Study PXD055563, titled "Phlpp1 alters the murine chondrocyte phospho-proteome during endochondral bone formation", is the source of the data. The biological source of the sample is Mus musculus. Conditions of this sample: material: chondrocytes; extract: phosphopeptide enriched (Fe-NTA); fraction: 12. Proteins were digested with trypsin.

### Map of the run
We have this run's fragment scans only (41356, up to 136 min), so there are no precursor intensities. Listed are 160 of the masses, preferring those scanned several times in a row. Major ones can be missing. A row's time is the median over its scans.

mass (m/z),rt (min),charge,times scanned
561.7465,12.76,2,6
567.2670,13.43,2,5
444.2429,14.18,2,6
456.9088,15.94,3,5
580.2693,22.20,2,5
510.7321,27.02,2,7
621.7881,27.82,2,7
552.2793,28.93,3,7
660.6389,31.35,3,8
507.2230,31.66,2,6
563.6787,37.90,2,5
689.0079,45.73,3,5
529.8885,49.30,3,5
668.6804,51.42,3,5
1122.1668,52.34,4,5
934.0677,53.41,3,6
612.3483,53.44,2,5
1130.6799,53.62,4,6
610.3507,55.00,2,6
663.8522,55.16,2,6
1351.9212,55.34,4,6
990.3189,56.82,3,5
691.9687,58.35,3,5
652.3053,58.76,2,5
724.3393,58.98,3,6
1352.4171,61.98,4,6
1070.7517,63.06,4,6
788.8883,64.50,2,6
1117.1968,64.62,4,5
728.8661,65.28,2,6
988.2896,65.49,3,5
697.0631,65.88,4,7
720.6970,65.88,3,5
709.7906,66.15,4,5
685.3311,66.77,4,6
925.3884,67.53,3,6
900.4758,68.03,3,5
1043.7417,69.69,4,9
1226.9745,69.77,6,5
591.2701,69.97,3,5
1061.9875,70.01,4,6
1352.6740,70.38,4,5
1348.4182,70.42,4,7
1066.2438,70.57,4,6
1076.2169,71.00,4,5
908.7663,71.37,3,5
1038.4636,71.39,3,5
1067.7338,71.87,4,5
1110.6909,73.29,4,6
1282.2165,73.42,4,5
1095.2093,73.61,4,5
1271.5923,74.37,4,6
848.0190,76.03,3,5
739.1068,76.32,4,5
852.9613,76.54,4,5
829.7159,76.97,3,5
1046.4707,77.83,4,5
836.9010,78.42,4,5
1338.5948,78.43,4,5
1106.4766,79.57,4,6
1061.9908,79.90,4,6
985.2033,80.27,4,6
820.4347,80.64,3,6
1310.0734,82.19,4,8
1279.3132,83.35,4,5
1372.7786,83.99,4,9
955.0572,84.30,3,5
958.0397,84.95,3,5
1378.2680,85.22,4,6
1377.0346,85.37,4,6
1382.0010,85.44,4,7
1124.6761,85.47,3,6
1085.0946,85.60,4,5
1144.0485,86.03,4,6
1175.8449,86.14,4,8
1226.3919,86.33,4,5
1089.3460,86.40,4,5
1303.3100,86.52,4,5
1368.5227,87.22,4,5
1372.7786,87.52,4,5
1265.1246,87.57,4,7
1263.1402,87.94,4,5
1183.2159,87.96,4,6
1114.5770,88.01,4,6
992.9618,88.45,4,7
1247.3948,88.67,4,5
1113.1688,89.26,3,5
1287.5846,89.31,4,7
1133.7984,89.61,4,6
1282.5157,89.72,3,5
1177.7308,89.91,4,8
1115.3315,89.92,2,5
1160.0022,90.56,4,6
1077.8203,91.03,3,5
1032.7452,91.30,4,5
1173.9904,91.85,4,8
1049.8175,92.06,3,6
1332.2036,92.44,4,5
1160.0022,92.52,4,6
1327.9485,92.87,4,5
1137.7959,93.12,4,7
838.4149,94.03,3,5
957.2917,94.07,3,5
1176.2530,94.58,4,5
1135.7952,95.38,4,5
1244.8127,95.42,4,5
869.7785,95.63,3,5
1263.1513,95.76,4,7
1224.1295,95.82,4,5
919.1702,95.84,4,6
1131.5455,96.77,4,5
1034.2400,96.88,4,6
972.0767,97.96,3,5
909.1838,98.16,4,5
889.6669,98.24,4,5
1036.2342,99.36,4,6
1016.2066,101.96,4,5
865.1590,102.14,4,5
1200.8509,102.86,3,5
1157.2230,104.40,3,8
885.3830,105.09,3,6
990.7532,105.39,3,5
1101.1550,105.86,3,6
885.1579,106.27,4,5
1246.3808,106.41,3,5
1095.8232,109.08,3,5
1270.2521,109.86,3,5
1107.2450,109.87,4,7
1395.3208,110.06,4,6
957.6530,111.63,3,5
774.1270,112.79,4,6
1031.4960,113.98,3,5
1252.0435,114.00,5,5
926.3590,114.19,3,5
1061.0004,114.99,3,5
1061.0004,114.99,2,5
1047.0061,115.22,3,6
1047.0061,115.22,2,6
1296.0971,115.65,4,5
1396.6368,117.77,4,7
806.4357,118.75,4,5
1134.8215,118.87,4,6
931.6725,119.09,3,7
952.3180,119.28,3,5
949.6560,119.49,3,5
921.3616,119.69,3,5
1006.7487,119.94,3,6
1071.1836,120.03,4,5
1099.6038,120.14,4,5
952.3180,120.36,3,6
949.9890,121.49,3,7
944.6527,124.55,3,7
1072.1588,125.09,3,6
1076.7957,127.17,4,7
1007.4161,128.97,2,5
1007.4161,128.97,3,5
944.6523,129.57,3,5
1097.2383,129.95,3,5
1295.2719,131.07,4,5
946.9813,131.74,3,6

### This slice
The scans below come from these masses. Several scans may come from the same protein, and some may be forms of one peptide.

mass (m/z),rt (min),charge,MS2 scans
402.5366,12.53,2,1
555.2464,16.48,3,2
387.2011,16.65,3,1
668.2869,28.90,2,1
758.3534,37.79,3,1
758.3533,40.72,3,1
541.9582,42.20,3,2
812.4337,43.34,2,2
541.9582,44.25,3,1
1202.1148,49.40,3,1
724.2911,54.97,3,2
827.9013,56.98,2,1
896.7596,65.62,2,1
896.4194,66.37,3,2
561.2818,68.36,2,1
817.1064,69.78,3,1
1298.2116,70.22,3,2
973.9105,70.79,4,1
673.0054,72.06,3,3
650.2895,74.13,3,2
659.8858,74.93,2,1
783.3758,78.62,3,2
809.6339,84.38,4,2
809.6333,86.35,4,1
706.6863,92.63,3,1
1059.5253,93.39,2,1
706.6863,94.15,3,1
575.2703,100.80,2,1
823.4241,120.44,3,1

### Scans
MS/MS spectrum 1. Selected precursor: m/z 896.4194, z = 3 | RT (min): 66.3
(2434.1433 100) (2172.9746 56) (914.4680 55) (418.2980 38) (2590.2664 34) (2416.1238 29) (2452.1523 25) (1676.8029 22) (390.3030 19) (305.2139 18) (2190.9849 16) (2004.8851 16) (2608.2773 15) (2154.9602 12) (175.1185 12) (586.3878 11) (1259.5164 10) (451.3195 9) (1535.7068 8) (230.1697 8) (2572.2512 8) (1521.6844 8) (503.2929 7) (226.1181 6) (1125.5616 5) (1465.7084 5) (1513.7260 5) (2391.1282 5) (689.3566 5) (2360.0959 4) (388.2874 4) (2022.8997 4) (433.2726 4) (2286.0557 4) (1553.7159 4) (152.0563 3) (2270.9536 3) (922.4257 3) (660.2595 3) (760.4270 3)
ID: no reliable match

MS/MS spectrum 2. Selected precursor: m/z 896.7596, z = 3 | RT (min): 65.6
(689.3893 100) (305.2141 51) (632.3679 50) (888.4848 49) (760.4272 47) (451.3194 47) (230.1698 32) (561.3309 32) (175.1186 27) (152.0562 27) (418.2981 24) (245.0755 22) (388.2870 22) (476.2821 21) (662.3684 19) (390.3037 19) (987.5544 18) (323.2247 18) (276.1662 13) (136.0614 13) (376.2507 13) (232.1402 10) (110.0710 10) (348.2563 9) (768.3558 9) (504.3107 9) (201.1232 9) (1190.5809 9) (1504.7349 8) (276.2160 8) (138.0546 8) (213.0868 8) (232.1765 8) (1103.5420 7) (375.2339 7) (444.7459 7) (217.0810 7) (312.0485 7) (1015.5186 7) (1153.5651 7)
ID: unknown

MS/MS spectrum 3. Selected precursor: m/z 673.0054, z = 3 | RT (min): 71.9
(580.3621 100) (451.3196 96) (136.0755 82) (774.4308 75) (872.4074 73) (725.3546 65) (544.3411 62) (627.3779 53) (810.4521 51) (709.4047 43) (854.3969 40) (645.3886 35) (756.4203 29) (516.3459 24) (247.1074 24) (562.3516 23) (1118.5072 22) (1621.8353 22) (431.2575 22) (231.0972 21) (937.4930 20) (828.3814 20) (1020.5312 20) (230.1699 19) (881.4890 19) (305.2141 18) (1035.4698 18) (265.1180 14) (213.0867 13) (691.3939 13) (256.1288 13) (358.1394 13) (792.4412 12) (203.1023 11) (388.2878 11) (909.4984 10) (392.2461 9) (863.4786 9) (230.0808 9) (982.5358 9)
ID: [+304.2071]-GS[+79.9663]ITEYTATEEK[+304.2071], 99%
Peak assignments: 451.3196 -> y1+, 580.3621 -> y2+, 709.4047 -> y3+, 810.4521 -> y4+, 881.4890 -> y5+, 982.5358 -> y6+, 872.4074 -> b5+, 1035.4698 -> b6+, 562.3516 -> y2-H2O+, 691.3939 -> y3-H2O+, 792.4412 -> y4-H2O+, 863.4786 -> y5-H2O+, 431.2575 -> b2-H3PO4+, 544.3411 -> b3-H3PO4+, 645.3886 -> b4-H3PO4+, 725.3546 -> b4-H2O+, 774.4308 -> b5-H3PO4+, 854.3969 -> b5-H2O+, 937.4930 -> b6-H3PO4+, 1118.5072 -> b7-H2O+, 203.1023 -> int(TE-CO), 213.0867 -> int(TE-H2O), 231.0972 -> int(TE), 247.1074 -> int(YT-H2O), 265.1180 -> int(YT), 136.0755 -> Y immonium, 305.2141 -> tag ion

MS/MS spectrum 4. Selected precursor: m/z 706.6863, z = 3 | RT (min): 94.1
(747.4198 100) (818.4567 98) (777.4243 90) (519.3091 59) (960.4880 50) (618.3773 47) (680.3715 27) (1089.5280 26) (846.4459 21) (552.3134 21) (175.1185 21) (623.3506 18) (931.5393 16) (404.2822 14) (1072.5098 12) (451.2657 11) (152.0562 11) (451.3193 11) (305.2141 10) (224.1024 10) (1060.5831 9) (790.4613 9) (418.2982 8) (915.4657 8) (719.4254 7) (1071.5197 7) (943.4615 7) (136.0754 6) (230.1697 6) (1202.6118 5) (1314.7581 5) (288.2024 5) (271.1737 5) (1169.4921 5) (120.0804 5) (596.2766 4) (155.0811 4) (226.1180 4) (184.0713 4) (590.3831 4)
ID: [+304.2071]-VDVEALENS[+79.9663]PGATYIR, 99%
Peak assignments: 175.1185 -> y1+, 288.2024 -> y2+, 451.2657 -> y3+, 552.3134 -> y4+, 623.3506 -> y5+, 680.3715 -> y6+, 777.4243 -> y7+, 404.2822 -> b1+, 519.3091 -> b2+, 618.3773 -> b3+, 747.4198 -> b4+, 818.4567 -> b5+, 931.5393 -> b6+, 1060.5831 -> b7+, 271.1737 -> y2-NH3+, 846.4459 -> y8-H3PO4+, 960.4880 -> y9-H3PO4+, 1089.5280 -> y10-H3PO4+, 1169.4921 -> y10-H2O+, 1202.6118 -> y11-H3PO4+, 590.3831 -> a3+, 719.4254 -> a4+, 790.4613 -> a5+, 155.0811 -> int(PG), 226.1180 -> int(PGA), 136.0754 -> Y immonium, 305.2141 -> tag ion

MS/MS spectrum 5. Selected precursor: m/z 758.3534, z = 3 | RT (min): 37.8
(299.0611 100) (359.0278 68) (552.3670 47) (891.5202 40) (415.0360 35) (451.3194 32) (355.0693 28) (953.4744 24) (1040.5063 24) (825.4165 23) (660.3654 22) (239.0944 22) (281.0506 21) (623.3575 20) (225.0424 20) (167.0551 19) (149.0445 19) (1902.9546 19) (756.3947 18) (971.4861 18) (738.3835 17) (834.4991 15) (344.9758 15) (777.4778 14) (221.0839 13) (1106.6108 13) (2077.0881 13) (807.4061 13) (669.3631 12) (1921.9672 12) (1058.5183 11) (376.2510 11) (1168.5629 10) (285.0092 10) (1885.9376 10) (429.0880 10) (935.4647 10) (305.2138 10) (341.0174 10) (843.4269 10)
ID: [+304.2071]-ASS[+79.9663]HSSQSQGGGS[+79.9663]VTK[+304.2071], 45%; else [+304.2071]-AS[+79.9663]SHSSQSQGGGS[+79.9663]VTK[+304.2071], 25%; else [+304.2071]-ASSHS[+79.9663]SQSQGGGS[+79.9663]VTK[+304.2071], 25%
These differ only in where the modification sits.
Peak assignments (best match): 451.3194 -> y1+, 552.3670 -> y2+, 376.2510 -> b1+, 777.4778 -> y5-H3PO4+, 834.4991 -> y6-H3PO4+, 891.5202 -> y7-H3PO4+, 1106.6108 -> y9-H3PO4+, 669.3631 -> b4-H3PO4+, 756.3947 -> b5-H3PO4+, 843.4269 -> b6-H3PO4+, 971.4861 -> b7-H3PO4+, 1058.5183 -> b8-H3PO4+, 305.2138 -> tag ion

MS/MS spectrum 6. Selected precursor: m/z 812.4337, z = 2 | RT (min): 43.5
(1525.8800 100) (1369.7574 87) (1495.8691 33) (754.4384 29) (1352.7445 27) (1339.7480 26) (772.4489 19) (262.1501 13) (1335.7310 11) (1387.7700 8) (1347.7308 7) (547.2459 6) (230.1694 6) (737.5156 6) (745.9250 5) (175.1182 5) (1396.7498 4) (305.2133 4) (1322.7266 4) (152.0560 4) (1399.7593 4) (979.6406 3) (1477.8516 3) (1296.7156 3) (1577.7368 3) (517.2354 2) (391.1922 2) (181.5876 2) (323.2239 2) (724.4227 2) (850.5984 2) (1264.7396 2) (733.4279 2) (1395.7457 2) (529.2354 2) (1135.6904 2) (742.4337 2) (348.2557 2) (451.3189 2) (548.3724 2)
ID: [+304.2071]-K[+304.2071]LES[+79.9663]SESR, 45%; else [+304.2071]-K[+304.2071]LESS[+79.9663]ESR, 45%
These differ only in where the modification sits.
Peak assignments (best match): 175.1182 -> y1+, 262.1501 -> y2+, 391.1922 -> y3+, 737.5156 -> b1+, 850.5984 -> b2+, 979.6406 -> b3+, 547.2459 -> y5-H3PO4+, 1135.6904 -> b5-H3PO4+, 1264.7396 -> b6-H3PO4+, 305.2133 -> tag ion

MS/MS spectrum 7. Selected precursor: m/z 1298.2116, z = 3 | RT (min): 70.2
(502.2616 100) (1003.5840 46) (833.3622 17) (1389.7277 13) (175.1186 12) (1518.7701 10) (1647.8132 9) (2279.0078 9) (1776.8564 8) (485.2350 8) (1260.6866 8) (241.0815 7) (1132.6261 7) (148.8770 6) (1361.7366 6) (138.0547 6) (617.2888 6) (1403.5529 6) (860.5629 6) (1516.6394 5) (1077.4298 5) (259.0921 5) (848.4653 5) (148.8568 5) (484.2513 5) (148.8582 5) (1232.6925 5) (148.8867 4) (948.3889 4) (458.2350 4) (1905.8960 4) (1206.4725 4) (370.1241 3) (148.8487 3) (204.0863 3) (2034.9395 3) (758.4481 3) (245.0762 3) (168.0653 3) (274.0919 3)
ID: [+304.2071]-RGSLGIDEQEEEEEEEDIS[+79.9663]QEEDSEDPTER, 99%
Peak assignments: 175.1186 -> y1+, 502.2616 -> y4+, 617.2888 -> y5+, 833.3622 -> y7+, 948.3889 -> y8+, 1077.4298 -> y9+, 1206.4725 -> y10+, 1003.5840 -> b7+, 1132.6261 -> b8+, 1260.6866 -> b9+, 1389.7277 -> b10+, 1518.7701 -> b11+, 1647.8132 -> b12+, 1776.8564 -> b13+, 1905.8960 -> b14+, 2034.9395 -> b15+, 2279.0078 -> b17+, 484.2513 -> y4-H2O+, 485.2350 -> y4-NH3+, 1403.5529 -> y12-H3PO4+, 1516.6394 -> y13-H3PO4+, 758.4481 -> b5-NH3+, 1232.6925 -> a9+, 1361.7366 -> a10+, 241.0815 -> int(EE-H2O), 245.0762 -> int(DE), 259.0921 -> int(EE)

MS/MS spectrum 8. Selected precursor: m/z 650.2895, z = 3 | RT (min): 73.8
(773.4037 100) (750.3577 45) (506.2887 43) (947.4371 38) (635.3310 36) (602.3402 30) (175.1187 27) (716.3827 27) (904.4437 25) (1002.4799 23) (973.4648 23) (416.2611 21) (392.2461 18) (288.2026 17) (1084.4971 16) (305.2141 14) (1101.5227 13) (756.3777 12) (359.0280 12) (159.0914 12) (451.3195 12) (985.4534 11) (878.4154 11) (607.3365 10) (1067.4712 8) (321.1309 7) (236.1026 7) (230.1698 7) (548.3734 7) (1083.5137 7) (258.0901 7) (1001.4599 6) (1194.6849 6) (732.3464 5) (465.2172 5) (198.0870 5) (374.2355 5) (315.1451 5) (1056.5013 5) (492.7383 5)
ID: [+304.2071]-SNEDQS[+79.9663]MGNWQIR, 99%
Peak assignments: 175.1187 -> y1+, 288.2026 -> y2+, 416.2611 -> y3+, 602.3402 -> y4+, 716.3827 -> y5+, 773.4037 -> y6+, 904.4437 -> y7+, 392.2461 -> b1+, 506.2887 -> b2+, 635.3310 -> b3+, 750.3577 -> b4+, 878.4154 -> b5+, 756.3777 -> y6-NH3+, 973.4648 -> y8-H3PO4+, 1101.5227 -> y9-H3PO4+, 732.3464 -> b4-H2O+, 947.4371 -> b6-H3PO4+, 607.3365 -> a3+, 315.1451 -> int(WQ), 159.0914 -> W immonium, 305.2141 -> tag ion

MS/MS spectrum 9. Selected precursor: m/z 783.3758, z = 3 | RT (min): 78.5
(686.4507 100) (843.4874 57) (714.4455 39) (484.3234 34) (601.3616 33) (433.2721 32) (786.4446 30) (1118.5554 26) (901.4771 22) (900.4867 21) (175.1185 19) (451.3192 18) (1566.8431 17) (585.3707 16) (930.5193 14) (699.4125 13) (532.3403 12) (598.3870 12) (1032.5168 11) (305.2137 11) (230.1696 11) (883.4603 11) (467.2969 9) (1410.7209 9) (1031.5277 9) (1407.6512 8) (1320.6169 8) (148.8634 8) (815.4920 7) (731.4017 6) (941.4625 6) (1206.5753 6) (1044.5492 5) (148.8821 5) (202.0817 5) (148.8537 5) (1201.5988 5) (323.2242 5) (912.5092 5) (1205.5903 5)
ID: [+304.2071]-QVS[+79.9663]LESNSSMNSNTPLVR with an M+1 precursor, 90%
Peak assignments: 175.1185 -> y1+, 484.3234 -> y4+, 585.3707 -> y5+, 699.4125 -> y6+, 786.4446 -> y7+, 900.4867 -> y8+, 1031.5277 -> y9+, 1118.5554 -> y10+, 1205.5903 -> y11+, 433.2721 -> b1+, 532.3403 -> b2+, 941.4625 -> b5+, 467.2969 -> y4-NH3+, 883.4603 -> y8-NH3+, 601.3616 -> b3-H3PO4+, 714.4455 -> b4-H3PO4+, 843.4874 -> b5-H3PO4+, 930.5193 -> b6-H3PO4+, 202.0817 -> int(SN), 305.2137 -> tag ion

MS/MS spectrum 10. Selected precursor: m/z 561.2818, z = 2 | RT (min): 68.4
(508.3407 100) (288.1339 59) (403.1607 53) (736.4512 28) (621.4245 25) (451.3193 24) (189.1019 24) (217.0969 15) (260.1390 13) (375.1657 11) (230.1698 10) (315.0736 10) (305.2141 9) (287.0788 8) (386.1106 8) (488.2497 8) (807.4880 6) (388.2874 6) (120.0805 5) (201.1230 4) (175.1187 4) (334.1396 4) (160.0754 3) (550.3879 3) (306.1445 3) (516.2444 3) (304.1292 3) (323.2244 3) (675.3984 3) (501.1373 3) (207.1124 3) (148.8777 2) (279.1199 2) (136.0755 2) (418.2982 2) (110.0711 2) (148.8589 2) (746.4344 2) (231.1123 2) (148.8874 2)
ID: [+42.0106]-SS[+79.9663]FGIGK[+304.2071], 70%; else [+42.0106]-S[+79.9663]SFGIGK[+304.2071], 25%
These differ only in where the modification sits.
Peak assignments (best match): 451.3193 -> y1+, 508.3407 -> y2+, 621.4245 -> y3+, 501.1373 -> b4+, 488.2497 -> y6-NH3++, 403.1607 -> b4-H3PO4+, 516.2444 -> b5-H3PO4+, 287.0788 -> int(S[+79.9663]F-CO), 315.0736 -> int(S[+79.9663]F), 120.0805 -> F immonium, 305.2141 -> tag ion

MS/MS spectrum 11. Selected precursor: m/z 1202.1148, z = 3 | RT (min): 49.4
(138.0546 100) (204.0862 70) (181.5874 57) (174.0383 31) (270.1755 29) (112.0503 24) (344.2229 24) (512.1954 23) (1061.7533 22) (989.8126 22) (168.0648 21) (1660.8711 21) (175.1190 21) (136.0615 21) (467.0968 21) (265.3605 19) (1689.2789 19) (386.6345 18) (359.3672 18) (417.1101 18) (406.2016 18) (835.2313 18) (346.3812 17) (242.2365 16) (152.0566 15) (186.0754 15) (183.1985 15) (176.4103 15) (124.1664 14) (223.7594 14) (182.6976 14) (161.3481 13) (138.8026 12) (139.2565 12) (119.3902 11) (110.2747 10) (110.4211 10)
ID: unidentified

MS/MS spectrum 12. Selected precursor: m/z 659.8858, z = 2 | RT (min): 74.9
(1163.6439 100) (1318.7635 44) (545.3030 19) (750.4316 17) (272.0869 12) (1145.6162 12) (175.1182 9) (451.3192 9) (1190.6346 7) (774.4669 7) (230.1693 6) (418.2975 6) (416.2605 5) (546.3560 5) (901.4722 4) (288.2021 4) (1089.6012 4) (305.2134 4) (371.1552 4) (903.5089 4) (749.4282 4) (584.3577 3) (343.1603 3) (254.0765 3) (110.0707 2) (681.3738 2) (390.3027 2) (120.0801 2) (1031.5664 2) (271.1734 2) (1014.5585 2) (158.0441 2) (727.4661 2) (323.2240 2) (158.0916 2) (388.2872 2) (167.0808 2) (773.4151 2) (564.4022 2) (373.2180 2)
ID: [+304.2071]-LQIDEQLR, 99%
Peak assignments: 175.1182 -> y1+, 288.2021 -> y2+, 416.2605 -> y3+, 545.3030 -> y4+, 773.4151 -> y6+, 901.4722 -> y7+, 418.2975 -> b1+, 546.3560 -> b2+, 774.4669 -> b4+, 903.5089 -> b5+, 1031.5664 -> b6+, 158.0916 -> y1-NH3+, 271.1734 -> y2-NH3+, 390.3027 -> a1+, 1318.7635 -> precursor+, 305.2134 -> tag ion

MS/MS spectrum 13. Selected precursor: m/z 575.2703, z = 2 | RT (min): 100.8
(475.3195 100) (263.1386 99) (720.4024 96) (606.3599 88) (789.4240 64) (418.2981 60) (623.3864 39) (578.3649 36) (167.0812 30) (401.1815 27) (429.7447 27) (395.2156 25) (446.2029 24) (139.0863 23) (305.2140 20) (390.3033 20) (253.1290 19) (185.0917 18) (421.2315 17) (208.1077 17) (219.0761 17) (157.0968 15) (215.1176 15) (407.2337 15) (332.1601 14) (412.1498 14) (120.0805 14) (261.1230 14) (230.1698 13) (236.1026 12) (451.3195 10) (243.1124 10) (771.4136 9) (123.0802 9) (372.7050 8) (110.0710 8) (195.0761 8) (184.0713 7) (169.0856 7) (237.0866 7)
ID: [+304.2071]-LGMNS[+79.9663]PF, 99%
Peak assignments: 263.1386 -> y2+, 418.2981 -> b1+, 475.3195 -> b2+, 606.3599 -> b3+, 720.4024 -> b4+, 332.1601 -> y3-H3PO4+, 446.2029 -> y4-H3PO4+, 789.4240 -> b5-H3PO4+, 390.3033 -> a1+, 578.3649 -> a3+, 120.0805 -> F immonium, 305.2140 -> tag ion

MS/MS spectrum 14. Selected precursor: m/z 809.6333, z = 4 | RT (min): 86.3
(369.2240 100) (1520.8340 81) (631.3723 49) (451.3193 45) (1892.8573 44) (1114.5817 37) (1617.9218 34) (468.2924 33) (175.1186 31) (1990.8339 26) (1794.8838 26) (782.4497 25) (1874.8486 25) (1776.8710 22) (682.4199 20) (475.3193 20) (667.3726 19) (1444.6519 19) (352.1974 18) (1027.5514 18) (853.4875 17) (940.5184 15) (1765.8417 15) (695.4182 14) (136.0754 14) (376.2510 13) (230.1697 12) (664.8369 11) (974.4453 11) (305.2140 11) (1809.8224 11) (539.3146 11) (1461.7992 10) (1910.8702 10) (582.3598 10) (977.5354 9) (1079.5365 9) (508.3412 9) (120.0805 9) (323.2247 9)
ID: [+304.2071]-AVSS[+79.9663]PPTS[+79.9663]PRPGS[+79.9663]AATISSSASNIVPPR, 55%; else [+304.2071]-AVS[+79.9663]SPPTS[+79.9663]PRPGS[+79.9663]AATISSSASNIVPPR, 15%; else [+304.2071]-AVSS[+79.9663]PPT[+79.9663]SPRPGS[+79.9663]AATISSSASNIVPPR, 10%; else [+304.2071]-AVSS[+79.9663]PPT[+79.9663]S[+79.9663]PRPGSAATISSSASNIVPPR, 5%; else anything else, 15%
These differ only in where the modification sits.
Peak assignments (best match): 175.1186 -> y1+, 369.2240 -> y3+, 468.2924 -> y4+, 695.4182 -> y6+, 782.4497 -> y7+, 853.4875 -> y8+, 940.5184 -> y9+, 1027.5514 -> y10+, 1114.5817 -> y11+, 376.2510 -> b1+, 475.3193 -> b2+, 1444.6519 -> b10+, 352.1974 -> y3-NH3+, 631.3723 -> b4-H3PO4+, 1809.8224 -> b15-H3PO4+, 1910.8702 -> b16-H3PO4+, 1990.8339 -> b16-H2O+, 305.2140 -> tag ion

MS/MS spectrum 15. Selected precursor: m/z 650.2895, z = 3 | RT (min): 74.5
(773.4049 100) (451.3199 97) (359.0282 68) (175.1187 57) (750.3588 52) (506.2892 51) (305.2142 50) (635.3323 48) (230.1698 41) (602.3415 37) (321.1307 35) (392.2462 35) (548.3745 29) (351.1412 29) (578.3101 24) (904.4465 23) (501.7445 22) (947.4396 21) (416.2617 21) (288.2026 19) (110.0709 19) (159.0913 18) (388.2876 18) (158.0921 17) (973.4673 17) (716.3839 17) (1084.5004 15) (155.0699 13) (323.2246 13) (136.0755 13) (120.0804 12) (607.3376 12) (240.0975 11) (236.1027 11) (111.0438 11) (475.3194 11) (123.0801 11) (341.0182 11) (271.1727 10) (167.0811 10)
The same precursor as scan 8. Shared peaks include scan 8's b4+, y1+, y2+, y3+, y4+, y5+, y6+ and y7+.
ID: [+304.2071]-SNEDQS[+79.9663]MGNWQIR, 99%
Peak assignments: 175.1187 -> y1+, 288.2026 -> y2+, 416.2617 -> y3+, 602.3415 -> y4+, 716.3839 -> y5+, 773.4049 -> y6+, 904.4465 -> y7+, 392.2462 -> b1+, 506.2892 -> b2+, 635.3323 -> b3+, 750.3588 -> b4+, 158.0921 -> y1-NH3+, 973.4673 -> y8-H3PO4+, 947.4396 -> b6-H3PO4+, 607.3376 -> a3+, 159.0913 -> W immonium, 305.2142 -> tag ion

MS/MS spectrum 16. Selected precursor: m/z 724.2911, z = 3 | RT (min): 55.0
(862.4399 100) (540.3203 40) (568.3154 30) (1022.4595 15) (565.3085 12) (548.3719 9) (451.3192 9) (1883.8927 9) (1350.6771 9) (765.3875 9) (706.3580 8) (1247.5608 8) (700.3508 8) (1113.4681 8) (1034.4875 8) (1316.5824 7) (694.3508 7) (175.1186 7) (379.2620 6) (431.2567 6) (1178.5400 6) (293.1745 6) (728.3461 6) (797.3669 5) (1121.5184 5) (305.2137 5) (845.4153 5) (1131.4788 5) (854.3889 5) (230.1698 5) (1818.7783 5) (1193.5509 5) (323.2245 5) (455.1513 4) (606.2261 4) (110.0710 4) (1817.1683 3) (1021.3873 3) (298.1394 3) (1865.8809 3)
ID: [+304.2071]-GS[+79.9663]HC[+57.0215]S[+79.9663]GSGDPAEYNLR, 98%
Peak assignments: 175.1186 -> y1+, 565.3085 -> y4+, 694.3508 -> y5+, 765.3875 -> y6+, 862.4399 -> y7+, 1034.4875 -> y9+, 1121.5184 -> y10+, 1178.5400 -> y11+, 845.4153 -> y7-NH3+, 1247.5608 -> y12-H3PO4+, 431.2567 -> b2-H3PO4+, 568.3154 -> b3-H3PO4+, 728.3461 -> b4-H3PO4+, 606.2261 -> b9-H3PO4++, 298.1394 -> int(PAE), 110.0710 -> H immonium, 305.2137 -> tag ion

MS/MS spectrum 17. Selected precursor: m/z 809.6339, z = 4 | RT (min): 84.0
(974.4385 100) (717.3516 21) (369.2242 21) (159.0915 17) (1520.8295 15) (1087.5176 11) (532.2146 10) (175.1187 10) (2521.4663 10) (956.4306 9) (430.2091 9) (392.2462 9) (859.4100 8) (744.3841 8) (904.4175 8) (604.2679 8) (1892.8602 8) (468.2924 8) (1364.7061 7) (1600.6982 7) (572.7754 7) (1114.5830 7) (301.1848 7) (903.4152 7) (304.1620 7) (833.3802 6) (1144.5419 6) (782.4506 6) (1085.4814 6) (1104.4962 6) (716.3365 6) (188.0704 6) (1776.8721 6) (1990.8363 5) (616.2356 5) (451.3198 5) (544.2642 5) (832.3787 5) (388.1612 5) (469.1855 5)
ID: [+304.2071]-AVS[+79.9663]S[+79.9663]PPTS[+79.9663]PRPGSAATISSSASNIVPPR, 15%; else [+304.2071]-AVSS[+79.9663]PPTS[+79.9663]PRPGS[+79.9663]AATISSSASNIVPPR, 10%; else [+304.2071]-AVS[+79.9663]S[+79.9663]PPTSPRPGS[+79.9663]AATISSSASNIVPPR, 5%; else anything else, 70%
These differ only in where the modification sits.
Peak assignments (best match): 175.1187 -> y1+, 369.2242 -> y3+, 468.2924 -> y4+, 782.4506 -> y7+, 1114.5830 -> y11+, 1990.8363 -> b16-H2O+

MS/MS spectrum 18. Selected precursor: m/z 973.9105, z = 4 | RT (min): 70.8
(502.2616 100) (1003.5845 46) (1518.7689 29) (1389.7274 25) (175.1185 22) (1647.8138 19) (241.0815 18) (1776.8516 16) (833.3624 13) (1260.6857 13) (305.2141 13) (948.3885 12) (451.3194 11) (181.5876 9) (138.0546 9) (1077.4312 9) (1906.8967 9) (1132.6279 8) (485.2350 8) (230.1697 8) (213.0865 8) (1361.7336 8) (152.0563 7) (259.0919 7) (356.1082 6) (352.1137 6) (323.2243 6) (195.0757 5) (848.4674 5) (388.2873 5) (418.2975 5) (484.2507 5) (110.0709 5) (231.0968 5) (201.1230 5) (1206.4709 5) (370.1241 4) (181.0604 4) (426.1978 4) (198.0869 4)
Same neutral mass as scan 7, in a different charge state. Shared peaks include that scan's b12+, b13+, y1+, y4+, y7+, y8+, y9+ and y10+.
ID: [+304.2071]-RGSLGIDEQEEEEEEEDIS[+79.9663]QEEDSEDPTER, 90%
Peak assignments: 175.1185 -> y1+, 502.2616 -> y4+, 833.3624 -> y7+, 948.3885 -> y8+, 1077.4312 -> y9+, 1206.4709 -> y10+, 1003.5845 -> b7+, 1132.6279 -> b8+, 1260.6857 -> b9+, 1389.7274 -> b10+, 1518.7689 -> b11+, 1647.8138 -> b12+, 1776.8516 -> b13+, 484.2507 -> y4-H2O+, 485.2350 -> y4-NH3+, 1361.7336 -> a10+, 201.1230 -> int(SL), 213.0865 -> int(DP), 231.0968 -> int(TE), 241.0815 -> int(EE-H2O), 259.0919 -> int(EE), 305.2141 -> tag ion

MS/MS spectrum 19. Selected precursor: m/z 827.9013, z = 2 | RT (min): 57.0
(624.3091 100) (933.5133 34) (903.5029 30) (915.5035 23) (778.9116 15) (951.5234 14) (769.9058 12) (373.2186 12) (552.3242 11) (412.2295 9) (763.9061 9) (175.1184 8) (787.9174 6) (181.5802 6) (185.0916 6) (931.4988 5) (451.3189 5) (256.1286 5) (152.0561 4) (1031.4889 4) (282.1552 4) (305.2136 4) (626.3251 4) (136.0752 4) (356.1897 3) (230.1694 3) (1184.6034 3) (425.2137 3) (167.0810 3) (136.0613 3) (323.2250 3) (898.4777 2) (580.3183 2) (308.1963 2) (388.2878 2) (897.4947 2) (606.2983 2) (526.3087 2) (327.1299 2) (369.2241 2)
ID: [+42.0106]-AAARPDPPIPSS[+79.9663]PTR, 85%; else [+42.0106]-AAARPDPPIPS[+79.9663]SPTR, 15%
These differ only in where the modification sits.
Peak assignments (best match): 175.1184 -> y1+, 373.2186 -> y3+, 1031.4889 -> y9+, 185.0916 -> b2+, 256.1286 -> b3+, 412.2295 -> b4+, 624.3091 -> b6+, 931.4988 -> b9+, 356.1897 -> y3-NH3+, 626.3251 -> y6-H3PO4+, 933.5133 -> y9-H3PO4+, 167.0810 -> b2-H2O+, 606.2983 -> b6-H2O+, 1184.6034 -> b12-H3PO4+, 903.5029 -> a9+, 778.9116 -> precursor-H3PO4++, 308.1963 -> int(PPI)

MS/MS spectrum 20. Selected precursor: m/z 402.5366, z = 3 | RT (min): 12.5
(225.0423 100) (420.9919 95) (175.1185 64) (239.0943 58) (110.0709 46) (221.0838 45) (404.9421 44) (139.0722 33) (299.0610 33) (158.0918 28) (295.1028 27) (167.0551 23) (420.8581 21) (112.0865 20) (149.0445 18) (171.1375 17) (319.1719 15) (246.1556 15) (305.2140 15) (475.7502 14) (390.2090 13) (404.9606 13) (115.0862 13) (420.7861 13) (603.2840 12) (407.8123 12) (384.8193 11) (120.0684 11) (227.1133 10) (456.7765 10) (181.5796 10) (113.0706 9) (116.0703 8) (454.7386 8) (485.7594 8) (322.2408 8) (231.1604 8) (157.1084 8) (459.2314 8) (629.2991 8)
ID: [+304.2071]-RTSS[+79.9663]AGSR, 55%; else [+304.2071]-RTS[+79.9663]SAGSR, 10%; else anything else, 35%
These differ only in where the modification sits.
Peak assignments (best match): 175.1185 -> y1+, 319.1719 -> y3+, 390.2090 -> y4+, 231.1604 -> b1++, 157.1084 -> y1-H2O+, 158.0918 -> y1-NH3+, 459.2314 -> y5-H3PO4+, 112.0865 -> R-NH3 immonium, 305.2140 -> tag ion

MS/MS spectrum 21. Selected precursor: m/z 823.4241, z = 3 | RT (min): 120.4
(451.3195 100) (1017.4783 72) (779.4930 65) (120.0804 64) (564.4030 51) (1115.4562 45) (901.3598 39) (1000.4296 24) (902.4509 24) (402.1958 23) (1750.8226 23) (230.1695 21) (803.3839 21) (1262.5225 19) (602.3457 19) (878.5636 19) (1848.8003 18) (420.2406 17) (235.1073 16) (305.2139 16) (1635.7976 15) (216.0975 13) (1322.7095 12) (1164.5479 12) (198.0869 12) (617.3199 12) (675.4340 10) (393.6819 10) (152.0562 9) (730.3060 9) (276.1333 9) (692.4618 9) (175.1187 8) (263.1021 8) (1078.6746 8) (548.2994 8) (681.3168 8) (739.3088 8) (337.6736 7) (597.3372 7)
ID: [+304.2071]-DQS[+79.9663]GEVDFQSLVSQLK[+304.2071], 99%
Peak assignments: 451.3195 -> y1+, 564.4030 -> y2+, 692.4618 -> y3+, 779.4930 -> y4+, 878.5636 -> y5+, 1078.6746 -> y7+, 420.2406 -> b1+, 548.2994 -> b2+, 901.3598 -> b5+, 1000.4296 -> b6+, 1115.4562 -> b7+, 1262.5225 -> b8+, 675.4340 -> y3-NH3+, 617.3199 -> b3-H3PO4+, 803.3839 -> b5-H3PO4+, 902.4509 -> b6-H3PO4+, 1017.4783 -> b7-H3PO4+, 1164.5479 -> b8-H3PO4+, 198.0869 -> int(QS-H2O), 216.0975 -> int(QS), 235.1073 -> int(DF-CO), 263.1021 -> int(DF), 276.1333 -> int(FQ), 120.0804 -> F immonium, 305.2139 -> tag ion

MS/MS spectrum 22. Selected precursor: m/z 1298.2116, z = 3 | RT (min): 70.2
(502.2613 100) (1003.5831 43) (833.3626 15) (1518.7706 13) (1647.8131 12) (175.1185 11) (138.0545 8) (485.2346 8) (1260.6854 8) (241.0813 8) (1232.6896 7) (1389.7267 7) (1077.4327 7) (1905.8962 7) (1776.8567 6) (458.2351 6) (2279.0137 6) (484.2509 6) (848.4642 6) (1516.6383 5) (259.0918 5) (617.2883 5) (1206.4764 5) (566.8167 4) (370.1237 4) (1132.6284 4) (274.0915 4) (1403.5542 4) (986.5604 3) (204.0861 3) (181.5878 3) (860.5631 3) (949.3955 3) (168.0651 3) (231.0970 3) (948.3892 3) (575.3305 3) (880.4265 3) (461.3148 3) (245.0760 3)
The same precursor as scan 7 and at about the same time. Shared peaks include that scan's b17+, y1+, y4+, y5+, y7+, y8+, y9+ and y10+.
ID: [+304.2071]-RGSLGIDEQEEEEEEEDIS[+79.9663]QEEDSEDPTER, 99%
Peak assignments: 175.1185 -> y1+, 502.2613 -> y4+, 617.2883 -> y5+, 833.3626 -> y7+, 948.3892 -> y8+, 1077.4327 -> y9+, 1206.4764 -> y10+, 461.3148 -> b1+, 1003.5831 -> b7+, 1132.6284 -> b8+, 566.8167 -> b8++, 1260.6854 -> b9+, 1389.7267 -> b10+, 1518.7706 -> b11+, 1647.8131 -> b12+, 1776.8567 -> b13+, 1905.8962 -> b14+, 2279.0137 -> b17+, 484.2509 -> y4-H2O+, 485.2346 -> y4-NH3+, 1403.5542 -> y12-H3PO4+, 1516.6383 -> y13-H3PO4+, 986.5604 -> b7-NH3+, 880.4265 -> b13-NH3++, 1232.6896 -> a9+, 231.0970 -> int(TE), 241.0813 -> int(EE-H2O), 245.0760 -> int(DE), 259.0918 -> int(EE), 949.3955 -> y8+ 13C

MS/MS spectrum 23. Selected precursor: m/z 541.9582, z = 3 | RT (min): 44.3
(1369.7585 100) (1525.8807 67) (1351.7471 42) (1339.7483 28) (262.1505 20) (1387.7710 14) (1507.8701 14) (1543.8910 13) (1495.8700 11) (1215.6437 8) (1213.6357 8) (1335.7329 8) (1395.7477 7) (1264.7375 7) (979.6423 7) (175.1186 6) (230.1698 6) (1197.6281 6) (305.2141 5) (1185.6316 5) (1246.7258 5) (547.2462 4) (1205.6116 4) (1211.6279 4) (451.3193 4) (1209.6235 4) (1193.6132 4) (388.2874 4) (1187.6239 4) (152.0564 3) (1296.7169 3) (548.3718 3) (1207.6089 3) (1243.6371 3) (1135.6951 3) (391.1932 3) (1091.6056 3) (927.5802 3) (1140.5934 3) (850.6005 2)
ID: [+304.2071]-K[+304.2071]LESS[+79.9663]ESR, 50%; else [+304.2071]-K[+304.2071]LES[+79.9663]SESR, 45%
These differ only in where the modification sits.
Peak assignments (best match): 175.1186 -> y1+, 262.1505 -> y2+, 391.1932 -> y3+, 850.6005 -> b2+, 979.6423 -> b3+, 547.2462 -> y5-H3PO4+, 1135.6951 -> b5-H3PO4+, 1264.7375 -> b6-H3PO4+, 305.2141 -> tag ion

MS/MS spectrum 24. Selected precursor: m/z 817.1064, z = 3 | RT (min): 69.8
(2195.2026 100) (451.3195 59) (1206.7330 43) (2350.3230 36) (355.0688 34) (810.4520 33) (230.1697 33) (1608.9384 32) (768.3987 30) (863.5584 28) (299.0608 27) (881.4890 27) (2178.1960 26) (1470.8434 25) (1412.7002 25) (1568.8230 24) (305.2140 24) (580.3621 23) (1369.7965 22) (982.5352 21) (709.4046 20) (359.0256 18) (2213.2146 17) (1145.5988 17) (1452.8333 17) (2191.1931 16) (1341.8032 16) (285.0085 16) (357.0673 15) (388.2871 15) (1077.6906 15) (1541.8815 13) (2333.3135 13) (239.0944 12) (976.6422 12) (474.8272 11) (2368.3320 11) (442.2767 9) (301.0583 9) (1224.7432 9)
Relative to scan 3, this peptide measures about 432.30 Da heavier. Shared peaks include that scan's y1+, y2+, y3+, y4+, y5+ and y6+.
ID: [+304.2071]-K[+304.2071]GS[+79.9663]ITEYTATEEK[+304.2071], 70%; else [+304.2071]-K[+304.2071]GSIT[+79.9663]EYTATEEK[+304.2071], 30%
These differ only in where the modification sits.
Peak assignments (best match): 451.3195 -> y1+, 580.3621 -> y2+, 709.4046 -> y3+, 810.4520 -> y4+, 881.4890 -> y5+, 982.5352 -> y6+, 1145.5988 -> y7+, 1568.8230 -> b8+, 863.5584 -> b3-H3PO4+, 976.6422 -> b4-H3PO4+, 1077.6906 -> b5-H3PO4+, 1206.7330 -> b6-H3PO4+, 1369.7965 -> b7-H3PO4+, 1470.8434 -> b8-H3PO4+, 1541.8815 -> b9-H3PO4+, 305.2140 -> tag ion

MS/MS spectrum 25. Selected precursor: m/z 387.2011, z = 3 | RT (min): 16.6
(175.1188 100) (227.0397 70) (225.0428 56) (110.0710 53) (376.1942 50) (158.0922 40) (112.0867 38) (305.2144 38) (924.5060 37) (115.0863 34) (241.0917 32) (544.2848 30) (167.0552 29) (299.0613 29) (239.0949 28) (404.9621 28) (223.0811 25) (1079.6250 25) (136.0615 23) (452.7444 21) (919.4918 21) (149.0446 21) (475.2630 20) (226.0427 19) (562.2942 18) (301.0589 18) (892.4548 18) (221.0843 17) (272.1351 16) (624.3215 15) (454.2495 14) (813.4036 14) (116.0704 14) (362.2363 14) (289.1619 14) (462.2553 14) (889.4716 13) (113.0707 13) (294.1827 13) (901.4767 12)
ID: [+304.2071]-GRS[+79.9663]VSGGR, 99%
Peak assignments: 175.1188 -> y1+, 289.1619 -> y3+, 376.1942 -> y4+, 475.2630 -> y5+, 362.2363 -> b1+, 158.0922 -> y1-NH3+, 272.1351 -> y3-NH3+, 544.2848 -> y6-H3PO4+, 294.1827 -> b3-H3PO4++, 112.0867 -> R-NH3 immonium, 305.2144 -> tag ion

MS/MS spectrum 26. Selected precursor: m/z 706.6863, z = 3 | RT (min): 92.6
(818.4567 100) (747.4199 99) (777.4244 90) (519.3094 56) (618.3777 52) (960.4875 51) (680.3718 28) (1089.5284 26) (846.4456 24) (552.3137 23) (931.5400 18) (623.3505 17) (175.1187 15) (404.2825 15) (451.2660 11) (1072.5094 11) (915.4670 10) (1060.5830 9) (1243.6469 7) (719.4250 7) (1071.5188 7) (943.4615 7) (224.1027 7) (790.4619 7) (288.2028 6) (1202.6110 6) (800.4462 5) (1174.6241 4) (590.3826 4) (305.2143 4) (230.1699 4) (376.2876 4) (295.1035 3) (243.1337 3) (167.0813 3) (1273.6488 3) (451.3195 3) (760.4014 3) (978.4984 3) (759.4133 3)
Same precursor as scan 4, but 2 min earlier. Shared peaks include scan 4's b7+, y1+, y2+, y3+, y4+, y5+, y6+ and y7+.
ID: [+304.2071]-VDVEALENS[+79.9663]PGATYIR, 99%
Peak assignments: 175.1187 -> y1+, 288.2028 -> y2+, 451.2660 -> y3+, 552.3137 -> y4+, 623.3505 -> y5+, 680.3718 -> y6+, 777.4244 -> y7+, 404.2825 -> b1+, 519.3094 -> b2+, 618.3777 -> b3+, 747.4199 -> b4+, 818.4567 -> b5+, 931.5400 -> b6+, 1060.5830 -> b7+, 1174.6241 -> b8+, 759.4133 -> y7-H2O+, 760.4014 -> y7-NH3+, 846.4456 -> y8-H3PO4+, 960.4875 -> y9-H3PO4+, 1089.5284 -> y10-H3PO4+, 1202.6110 -> y11-H3PO4+, 1273.6488 -> y12-H3PO4+, 800.4462 -> b5-H2O+, 1243.6469 -> b9-H3PO4+, 376.2876 -> a1+, 590.3826 -> a3+, 719.4250 -> a4+, 790.4619 -> a5+, 243.1337 -> int(LE), 305.2143 -> tag ion

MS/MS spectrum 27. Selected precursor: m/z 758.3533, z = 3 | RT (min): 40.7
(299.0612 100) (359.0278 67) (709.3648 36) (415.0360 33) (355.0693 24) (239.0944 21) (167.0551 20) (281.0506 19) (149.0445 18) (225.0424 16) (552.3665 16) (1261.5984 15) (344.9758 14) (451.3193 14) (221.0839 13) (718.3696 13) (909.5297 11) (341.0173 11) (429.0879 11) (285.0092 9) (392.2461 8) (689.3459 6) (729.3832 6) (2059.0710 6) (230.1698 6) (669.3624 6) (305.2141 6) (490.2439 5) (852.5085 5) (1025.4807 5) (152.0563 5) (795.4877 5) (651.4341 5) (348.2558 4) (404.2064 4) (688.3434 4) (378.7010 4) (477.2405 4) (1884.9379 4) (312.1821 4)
ID: [+304.2071]-ASSHS[+79.9663]SQS[+79.9663]QGGGSVTK[+304.2071], 20%; else [+304.2071]-ASSHS[+79.9663]S[+79.9663]QSQGGGSVTK[+304.2071], 15%; else [+304.2071]-ASS[+79.9663]HSSQS[+79.9663]QGGGSVTK[+304.2071], 15%; else [+304.2071]-ASS[+79.9663]HSS[+79.9663]QSQGGGSVTK[+304.2071], 15%; else anything else, 35%
These differ only in where the modification sits.
Peak assignments (best match): 451.3193 -> y1+, 552.3665 -> y2+, 651.4341 -> y3+, 795.4877 -> y5+, 852.5085 -> y6+, 909.5297 -> y7+, 669.3624 -> b4-H2O+, 378.7010 -> b5-H3PO4++, 348.2558 -> a1+, 305.2141 -> tag ion

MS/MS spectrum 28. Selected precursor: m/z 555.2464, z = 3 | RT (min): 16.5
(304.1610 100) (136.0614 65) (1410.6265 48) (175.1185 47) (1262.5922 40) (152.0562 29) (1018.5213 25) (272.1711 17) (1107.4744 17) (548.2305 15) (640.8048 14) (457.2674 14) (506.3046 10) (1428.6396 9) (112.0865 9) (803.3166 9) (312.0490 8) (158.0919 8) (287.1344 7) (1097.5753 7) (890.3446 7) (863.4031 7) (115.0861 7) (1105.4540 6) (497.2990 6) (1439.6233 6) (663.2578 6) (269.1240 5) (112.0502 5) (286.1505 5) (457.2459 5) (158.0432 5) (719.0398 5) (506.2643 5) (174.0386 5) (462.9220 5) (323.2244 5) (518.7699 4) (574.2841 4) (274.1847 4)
ID: [+304.2071]-RNTSAS[+79.9663]DEDER, 80%; else [+304.2071]-RNTS[+79.9663]ASDEDER, 15%
These differ only in where the modification sits.
Peak assignments (best match): 175.1185 -> y1+, 304.1610 -> y2+, 548.2305 -> y4+, 663.2578 -> y5+, 158.0919 -> y1-NH3+, 286.1505 -> y2-H2O+, 287.1344 -> y2-NH3+, 803.3166 -> y7-H3PO4+, 890.3446 -> y8-H3PO4+, 1105.4540 -> y10-H3PO4+, 1018.5213 -> b7-H3PO4+, 574.2841 -> b8-H3PO4++, 1262.5922 -> b9-H3PO4+, 112.0865 -> R-NH3 immonium

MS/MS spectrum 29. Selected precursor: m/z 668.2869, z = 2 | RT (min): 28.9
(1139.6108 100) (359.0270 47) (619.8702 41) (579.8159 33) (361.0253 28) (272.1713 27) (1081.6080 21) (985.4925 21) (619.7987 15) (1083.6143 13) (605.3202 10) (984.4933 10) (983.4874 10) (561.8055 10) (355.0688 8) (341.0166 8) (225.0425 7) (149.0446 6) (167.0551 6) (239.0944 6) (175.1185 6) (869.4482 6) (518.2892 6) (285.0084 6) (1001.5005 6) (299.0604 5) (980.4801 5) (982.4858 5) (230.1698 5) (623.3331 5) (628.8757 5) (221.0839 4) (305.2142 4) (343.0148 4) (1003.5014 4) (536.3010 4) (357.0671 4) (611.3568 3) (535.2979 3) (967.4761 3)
ID: [+304.2071]-SGSS[+79.9663]PPS[+79.9663]PR, 85%; else anything else, 15%
Peak assignments: 175.1185 -> y1+, 272.1713 -> y2+, 536.3010 -> b3+, 535.2979 -> y5-H3PO4+, 518.2892 -> b3-H2O+, 605.3202 -> b4-H3PO4+, 305.2142 -> tag ion

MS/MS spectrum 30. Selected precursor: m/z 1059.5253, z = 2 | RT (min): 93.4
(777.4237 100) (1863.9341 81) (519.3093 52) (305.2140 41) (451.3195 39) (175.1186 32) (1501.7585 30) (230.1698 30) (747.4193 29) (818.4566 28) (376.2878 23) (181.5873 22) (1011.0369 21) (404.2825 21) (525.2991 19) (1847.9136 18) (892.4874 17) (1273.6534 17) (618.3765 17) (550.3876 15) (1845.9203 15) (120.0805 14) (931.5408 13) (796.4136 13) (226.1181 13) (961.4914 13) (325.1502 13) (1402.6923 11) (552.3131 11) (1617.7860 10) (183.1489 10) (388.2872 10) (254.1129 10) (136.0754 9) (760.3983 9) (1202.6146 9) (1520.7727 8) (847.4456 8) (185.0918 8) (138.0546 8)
The same neutral mass as scan 4, in a different charge state. The peaks in common include that scan's b2+, b3+, b4+, b5+, b6+, y1+, y4+ and y7+.
ID: [+304.2071]-VDVEALENS[+79.9663]PGATYIR, 99%
Peak assignments: 175.1186 -> y1+, 552.3131 -> y4+, 777.4237 -> y7+, 404.2825 -> b1+, 519.3093 -> b2+, 618.3765 -> b3+, 747.4193 -> b4+, 818.4566 -> b5+, 931.5408 -> b6+, 760.3983 -> y7-NH3+, 1202.6146 -> y11-H3PO4+, 1273.6534 -> y12-H3PO4+, 1402.6923 -> y13-H3PO4+, 1501.7585 -> y14-H3PO4+, 376.2878 -> a1+, 226.1181 -> int(PGA), 136.0754 -> Y immonium, 305.2140 -> tag ion

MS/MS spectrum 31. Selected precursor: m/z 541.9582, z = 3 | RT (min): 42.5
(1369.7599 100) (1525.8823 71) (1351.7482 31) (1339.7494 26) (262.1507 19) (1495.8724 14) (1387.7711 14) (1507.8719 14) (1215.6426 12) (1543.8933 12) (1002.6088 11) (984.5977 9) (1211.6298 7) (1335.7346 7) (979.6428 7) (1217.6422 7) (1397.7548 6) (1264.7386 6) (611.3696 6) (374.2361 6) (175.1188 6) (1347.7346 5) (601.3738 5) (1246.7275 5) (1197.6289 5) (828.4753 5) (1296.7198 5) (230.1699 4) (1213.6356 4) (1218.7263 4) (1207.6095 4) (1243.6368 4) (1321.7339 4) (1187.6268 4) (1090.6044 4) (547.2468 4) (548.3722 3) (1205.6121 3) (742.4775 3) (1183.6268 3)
ID: [+304.2071]-K[+304.2071]LES[+79.9663]SESR, 45%; else [+304.2071]-K[+304.2071]LESS[+79.9663]ESR, 40%
These differ only in where the modification sits.
Peak assignments (best match): 175.1188 -> y1+, 262.1507 -> y2+, 979.6428 -> b3+, 547.2468 -> y5-H3PO4+, 1215.6426 -> b5-H2O+, 1264.7386 -> b6-H3PO4+, 1351.7482 -> b7-H3PO4+

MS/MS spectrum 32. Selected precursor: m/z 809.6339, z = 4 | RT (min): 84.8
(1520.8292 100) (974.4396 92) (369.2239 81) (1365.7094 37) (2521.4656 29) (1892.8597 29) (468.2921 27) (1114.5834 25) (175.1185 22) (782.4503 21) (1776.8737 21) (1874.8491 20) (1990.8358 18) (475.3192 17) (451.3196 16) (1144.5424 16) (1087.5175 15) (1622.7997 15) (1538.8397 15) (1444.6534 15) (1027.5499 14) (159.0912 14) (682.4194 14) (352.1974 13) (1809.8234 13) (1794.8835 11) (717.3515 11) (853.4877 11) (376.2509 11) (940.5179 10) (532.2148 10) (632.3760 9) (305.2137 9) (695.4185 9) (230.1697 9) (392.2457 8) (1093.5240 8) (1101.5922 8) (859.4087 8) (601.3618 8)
ID: [+304.2071]-AVSS[+79.9663]PPTS[+79.9663]PRPGS[+79.9663]AATISSSASNIVPPR, 40%; else [+304.2071]-AVS[+79.9663]S[+79.9663]PPTSPRPGS[+79.9663]AATISSSASNIVPPR, 20%; else [+304.2071]-AVS[+79.9663]SPPTS[+79.9663]PRPGS[+79.9663]AATISSSASNIVPPR, 10%; else [+304.2071]-AVSS[+79.9663]PPTS[+79.9663]PRPGSAAT[+79.9663]ISSSASNIVPPR, 5%; else anything else, 25%
These differ only in where the modification sits.
Peak assignments (best match): 175.1185 -> y1+, 369.2239 -> y3+, 468.2921 -> y4+, 695.4185 -> y6+, 782.4503 -> y7+, 853.4877 -> y8+, 940.5179 -> y9+, 1027.5499 -> y10+, 1114.5834 -> y11+, 376.2509 -> b1+, 475.3192 -> b2+, 1444.6534 -> b10+, 352.1974 -> y3-NH3+, 1093.5240 -> b8-H3PO4+, 1809.8234 -> b15-H3PO4+, 1990.8358 -> b16-H2O+, 305.2137 -> tag ion

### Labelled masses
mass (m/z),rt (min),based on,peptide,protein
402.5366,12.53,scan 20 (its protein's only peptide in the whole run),[+304.2071]-RTSS[+79.9663]AGSR (uncertain),"Ppp1r16a (or a close relative), if the peptide is right (rests on one peptide)"
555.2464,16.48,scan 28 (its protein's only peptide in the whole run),[+304.2071]-RNTSAS[+79.9663]DEDER (site uncertain),Lrrfip1 (or a close relative) (rests on one peptide)
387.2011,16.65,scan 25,[+304.2071]-GRS[+79.9663]VSGGR,Fxr1
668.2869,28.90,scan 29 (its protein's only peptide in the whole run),[+304.2071]-SGSS[+79.9663]PPS[+79.9663]PR,Sybu (rests on one peptide)
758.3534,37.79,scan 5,[+304.2071]-ASS[+79.9663]HSSQSQGGGS[+79.9663]VTK[+304.2071] (site uncertain),Lmna
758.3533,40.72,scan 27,[+304.2071]-ASSHS[+79.9663]SQS[+79.9663]QGGGSVTK[+304.2071] (only a guess),"Lmna, if the peptide is right"
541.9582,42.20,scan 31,[+304.2071]-K[+304.2071]LES[+79.9663]SESR (site uncertain),Lmna
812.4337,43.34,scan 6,[+304.2071]-K[+304.2071]LES[+79.9663]SESR (site uncertain),Lmna
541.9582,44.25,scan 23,[+304.2071]-K[+304.2071]LESS[+79.9663]ESR (site uncertain),Lmna
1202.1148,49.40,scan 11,unknown,-
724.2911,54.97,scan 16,[+304.2071]-GS[+79.9663]HC[+57.0215]S[+79.9663]GSGDPAEYNLR,Lmna
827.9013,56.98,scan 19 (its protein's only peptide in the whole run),[+42.0106]-AAARPDPPIPSS[+79.9663]PTR (site uncertain),Znf784 (rests on one peptide)
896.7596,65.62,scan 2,unknown,-
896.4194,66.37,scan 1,unknown,-
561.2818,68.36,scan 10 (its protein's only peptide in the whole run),[+42.0106]-SS[+79.9663]FGIGK[+304.2071] (site uncertain),Eml2 (rests on one peptide)
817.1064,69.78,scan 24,[+304.2071]-K[+304.2071]GS[+79.9663]ITEYTATEEK[+304.2071] (site uncertain),Bnip2
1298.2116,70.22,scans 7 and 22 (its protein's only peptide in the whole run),[+304.2071]-RGSLGIDEQEEEEEEEDIS[+79.9663]QEEDSEDPTER,Igsf3 (rests on one peptide)
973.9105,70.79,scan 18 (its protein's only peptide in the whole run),[+304.2071]-RGSLGIDEQEEEEEEEDIS[+79.9663]QEEDSEDPTER,Igsf3 (rests on one peptide)
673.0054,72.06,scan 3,[+304.2071]-GS[+79.9663]ITEYTATEEK[+304.2071],Bnip2
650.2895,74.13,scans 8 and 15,[+304.2071]-SNEDQS[+79.9663]MGNWQIR,Lmna
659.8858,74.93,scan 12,[+304.2071]-LQIDEQLR,Fxr1 (or a close relative)
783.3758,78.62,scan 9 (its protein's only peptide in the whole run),[+304.2071]-QVS[+79.9663]LESNSSMNSNTPLVR with an M+1 precursor,Fgfr3 (rests on one peptide)
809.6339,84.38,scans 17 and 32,[+304.2071]-AVSS[+79.9663]PPTS[+79.9663]PRPGS[+79.9663]AATISSSASNIVPPR (only a guess),"Srp72, if the peptide is right"
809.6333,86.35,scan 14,[+304.2071]-AVSS[+79.9663]PPTS[+79.9663]PRPGS[+79.9663]AATISSSASNIVPPR (site uncertain),Srp72
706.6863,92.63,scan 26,[+304.2071]-VDVEALENS[+79.9663]PGATYIR,Srp72
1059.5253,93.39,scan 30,[+304.2071]-VDVEALENS[+79.9663]PGATYIR,Srp72
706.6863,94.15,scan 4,[+304.2071]-VDVEALENS[+79.9663]PGATYIR,Srp72
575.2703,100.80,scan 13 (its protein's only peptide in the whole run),[+304.2071]-LGMNS[+79.9663]PF,Tmem94 (rests on one peptide)
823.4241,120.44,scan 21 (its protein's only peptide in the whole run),[+304.2071]-DQS[+79.9663]GEVDFQSLVSQLK[+304.2071],Phka1 (rests on one peptide)

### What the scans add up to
- Scans 3 and 24: 2 peptides of BCL2/adenovirus E1B 19 kDa protein-interacting protein 2 (Bnip2, O54940). These scans cover residues 112-124 of its 326 residues.
- Scans 4, 14, 26 and 30: 2 peptides of Signal recognition particle subunit SRP72 (Srp72, F8VQC1). These scans cover residues 516-531 and 618-645 of its 671 residues. Scans 17 and 32 may belong here too.
- Scans 5, 6, 8, 15, 16, 23 and 31: 4 peptides of Prelamin-A/C (Lmna, P48678). These scans cover residues 402-417, 420-427, 458-470 and 569-584 of its 665 residues. Scan 27 may belong here too.
- Scans 12 and 25: 2 peptides of RNA-binding protein FXR1 (Fxr1, Q61584). These scans cover residues 369-376 and 475-482 of its 677 residues. 1 of the peptides could also come from a close relative.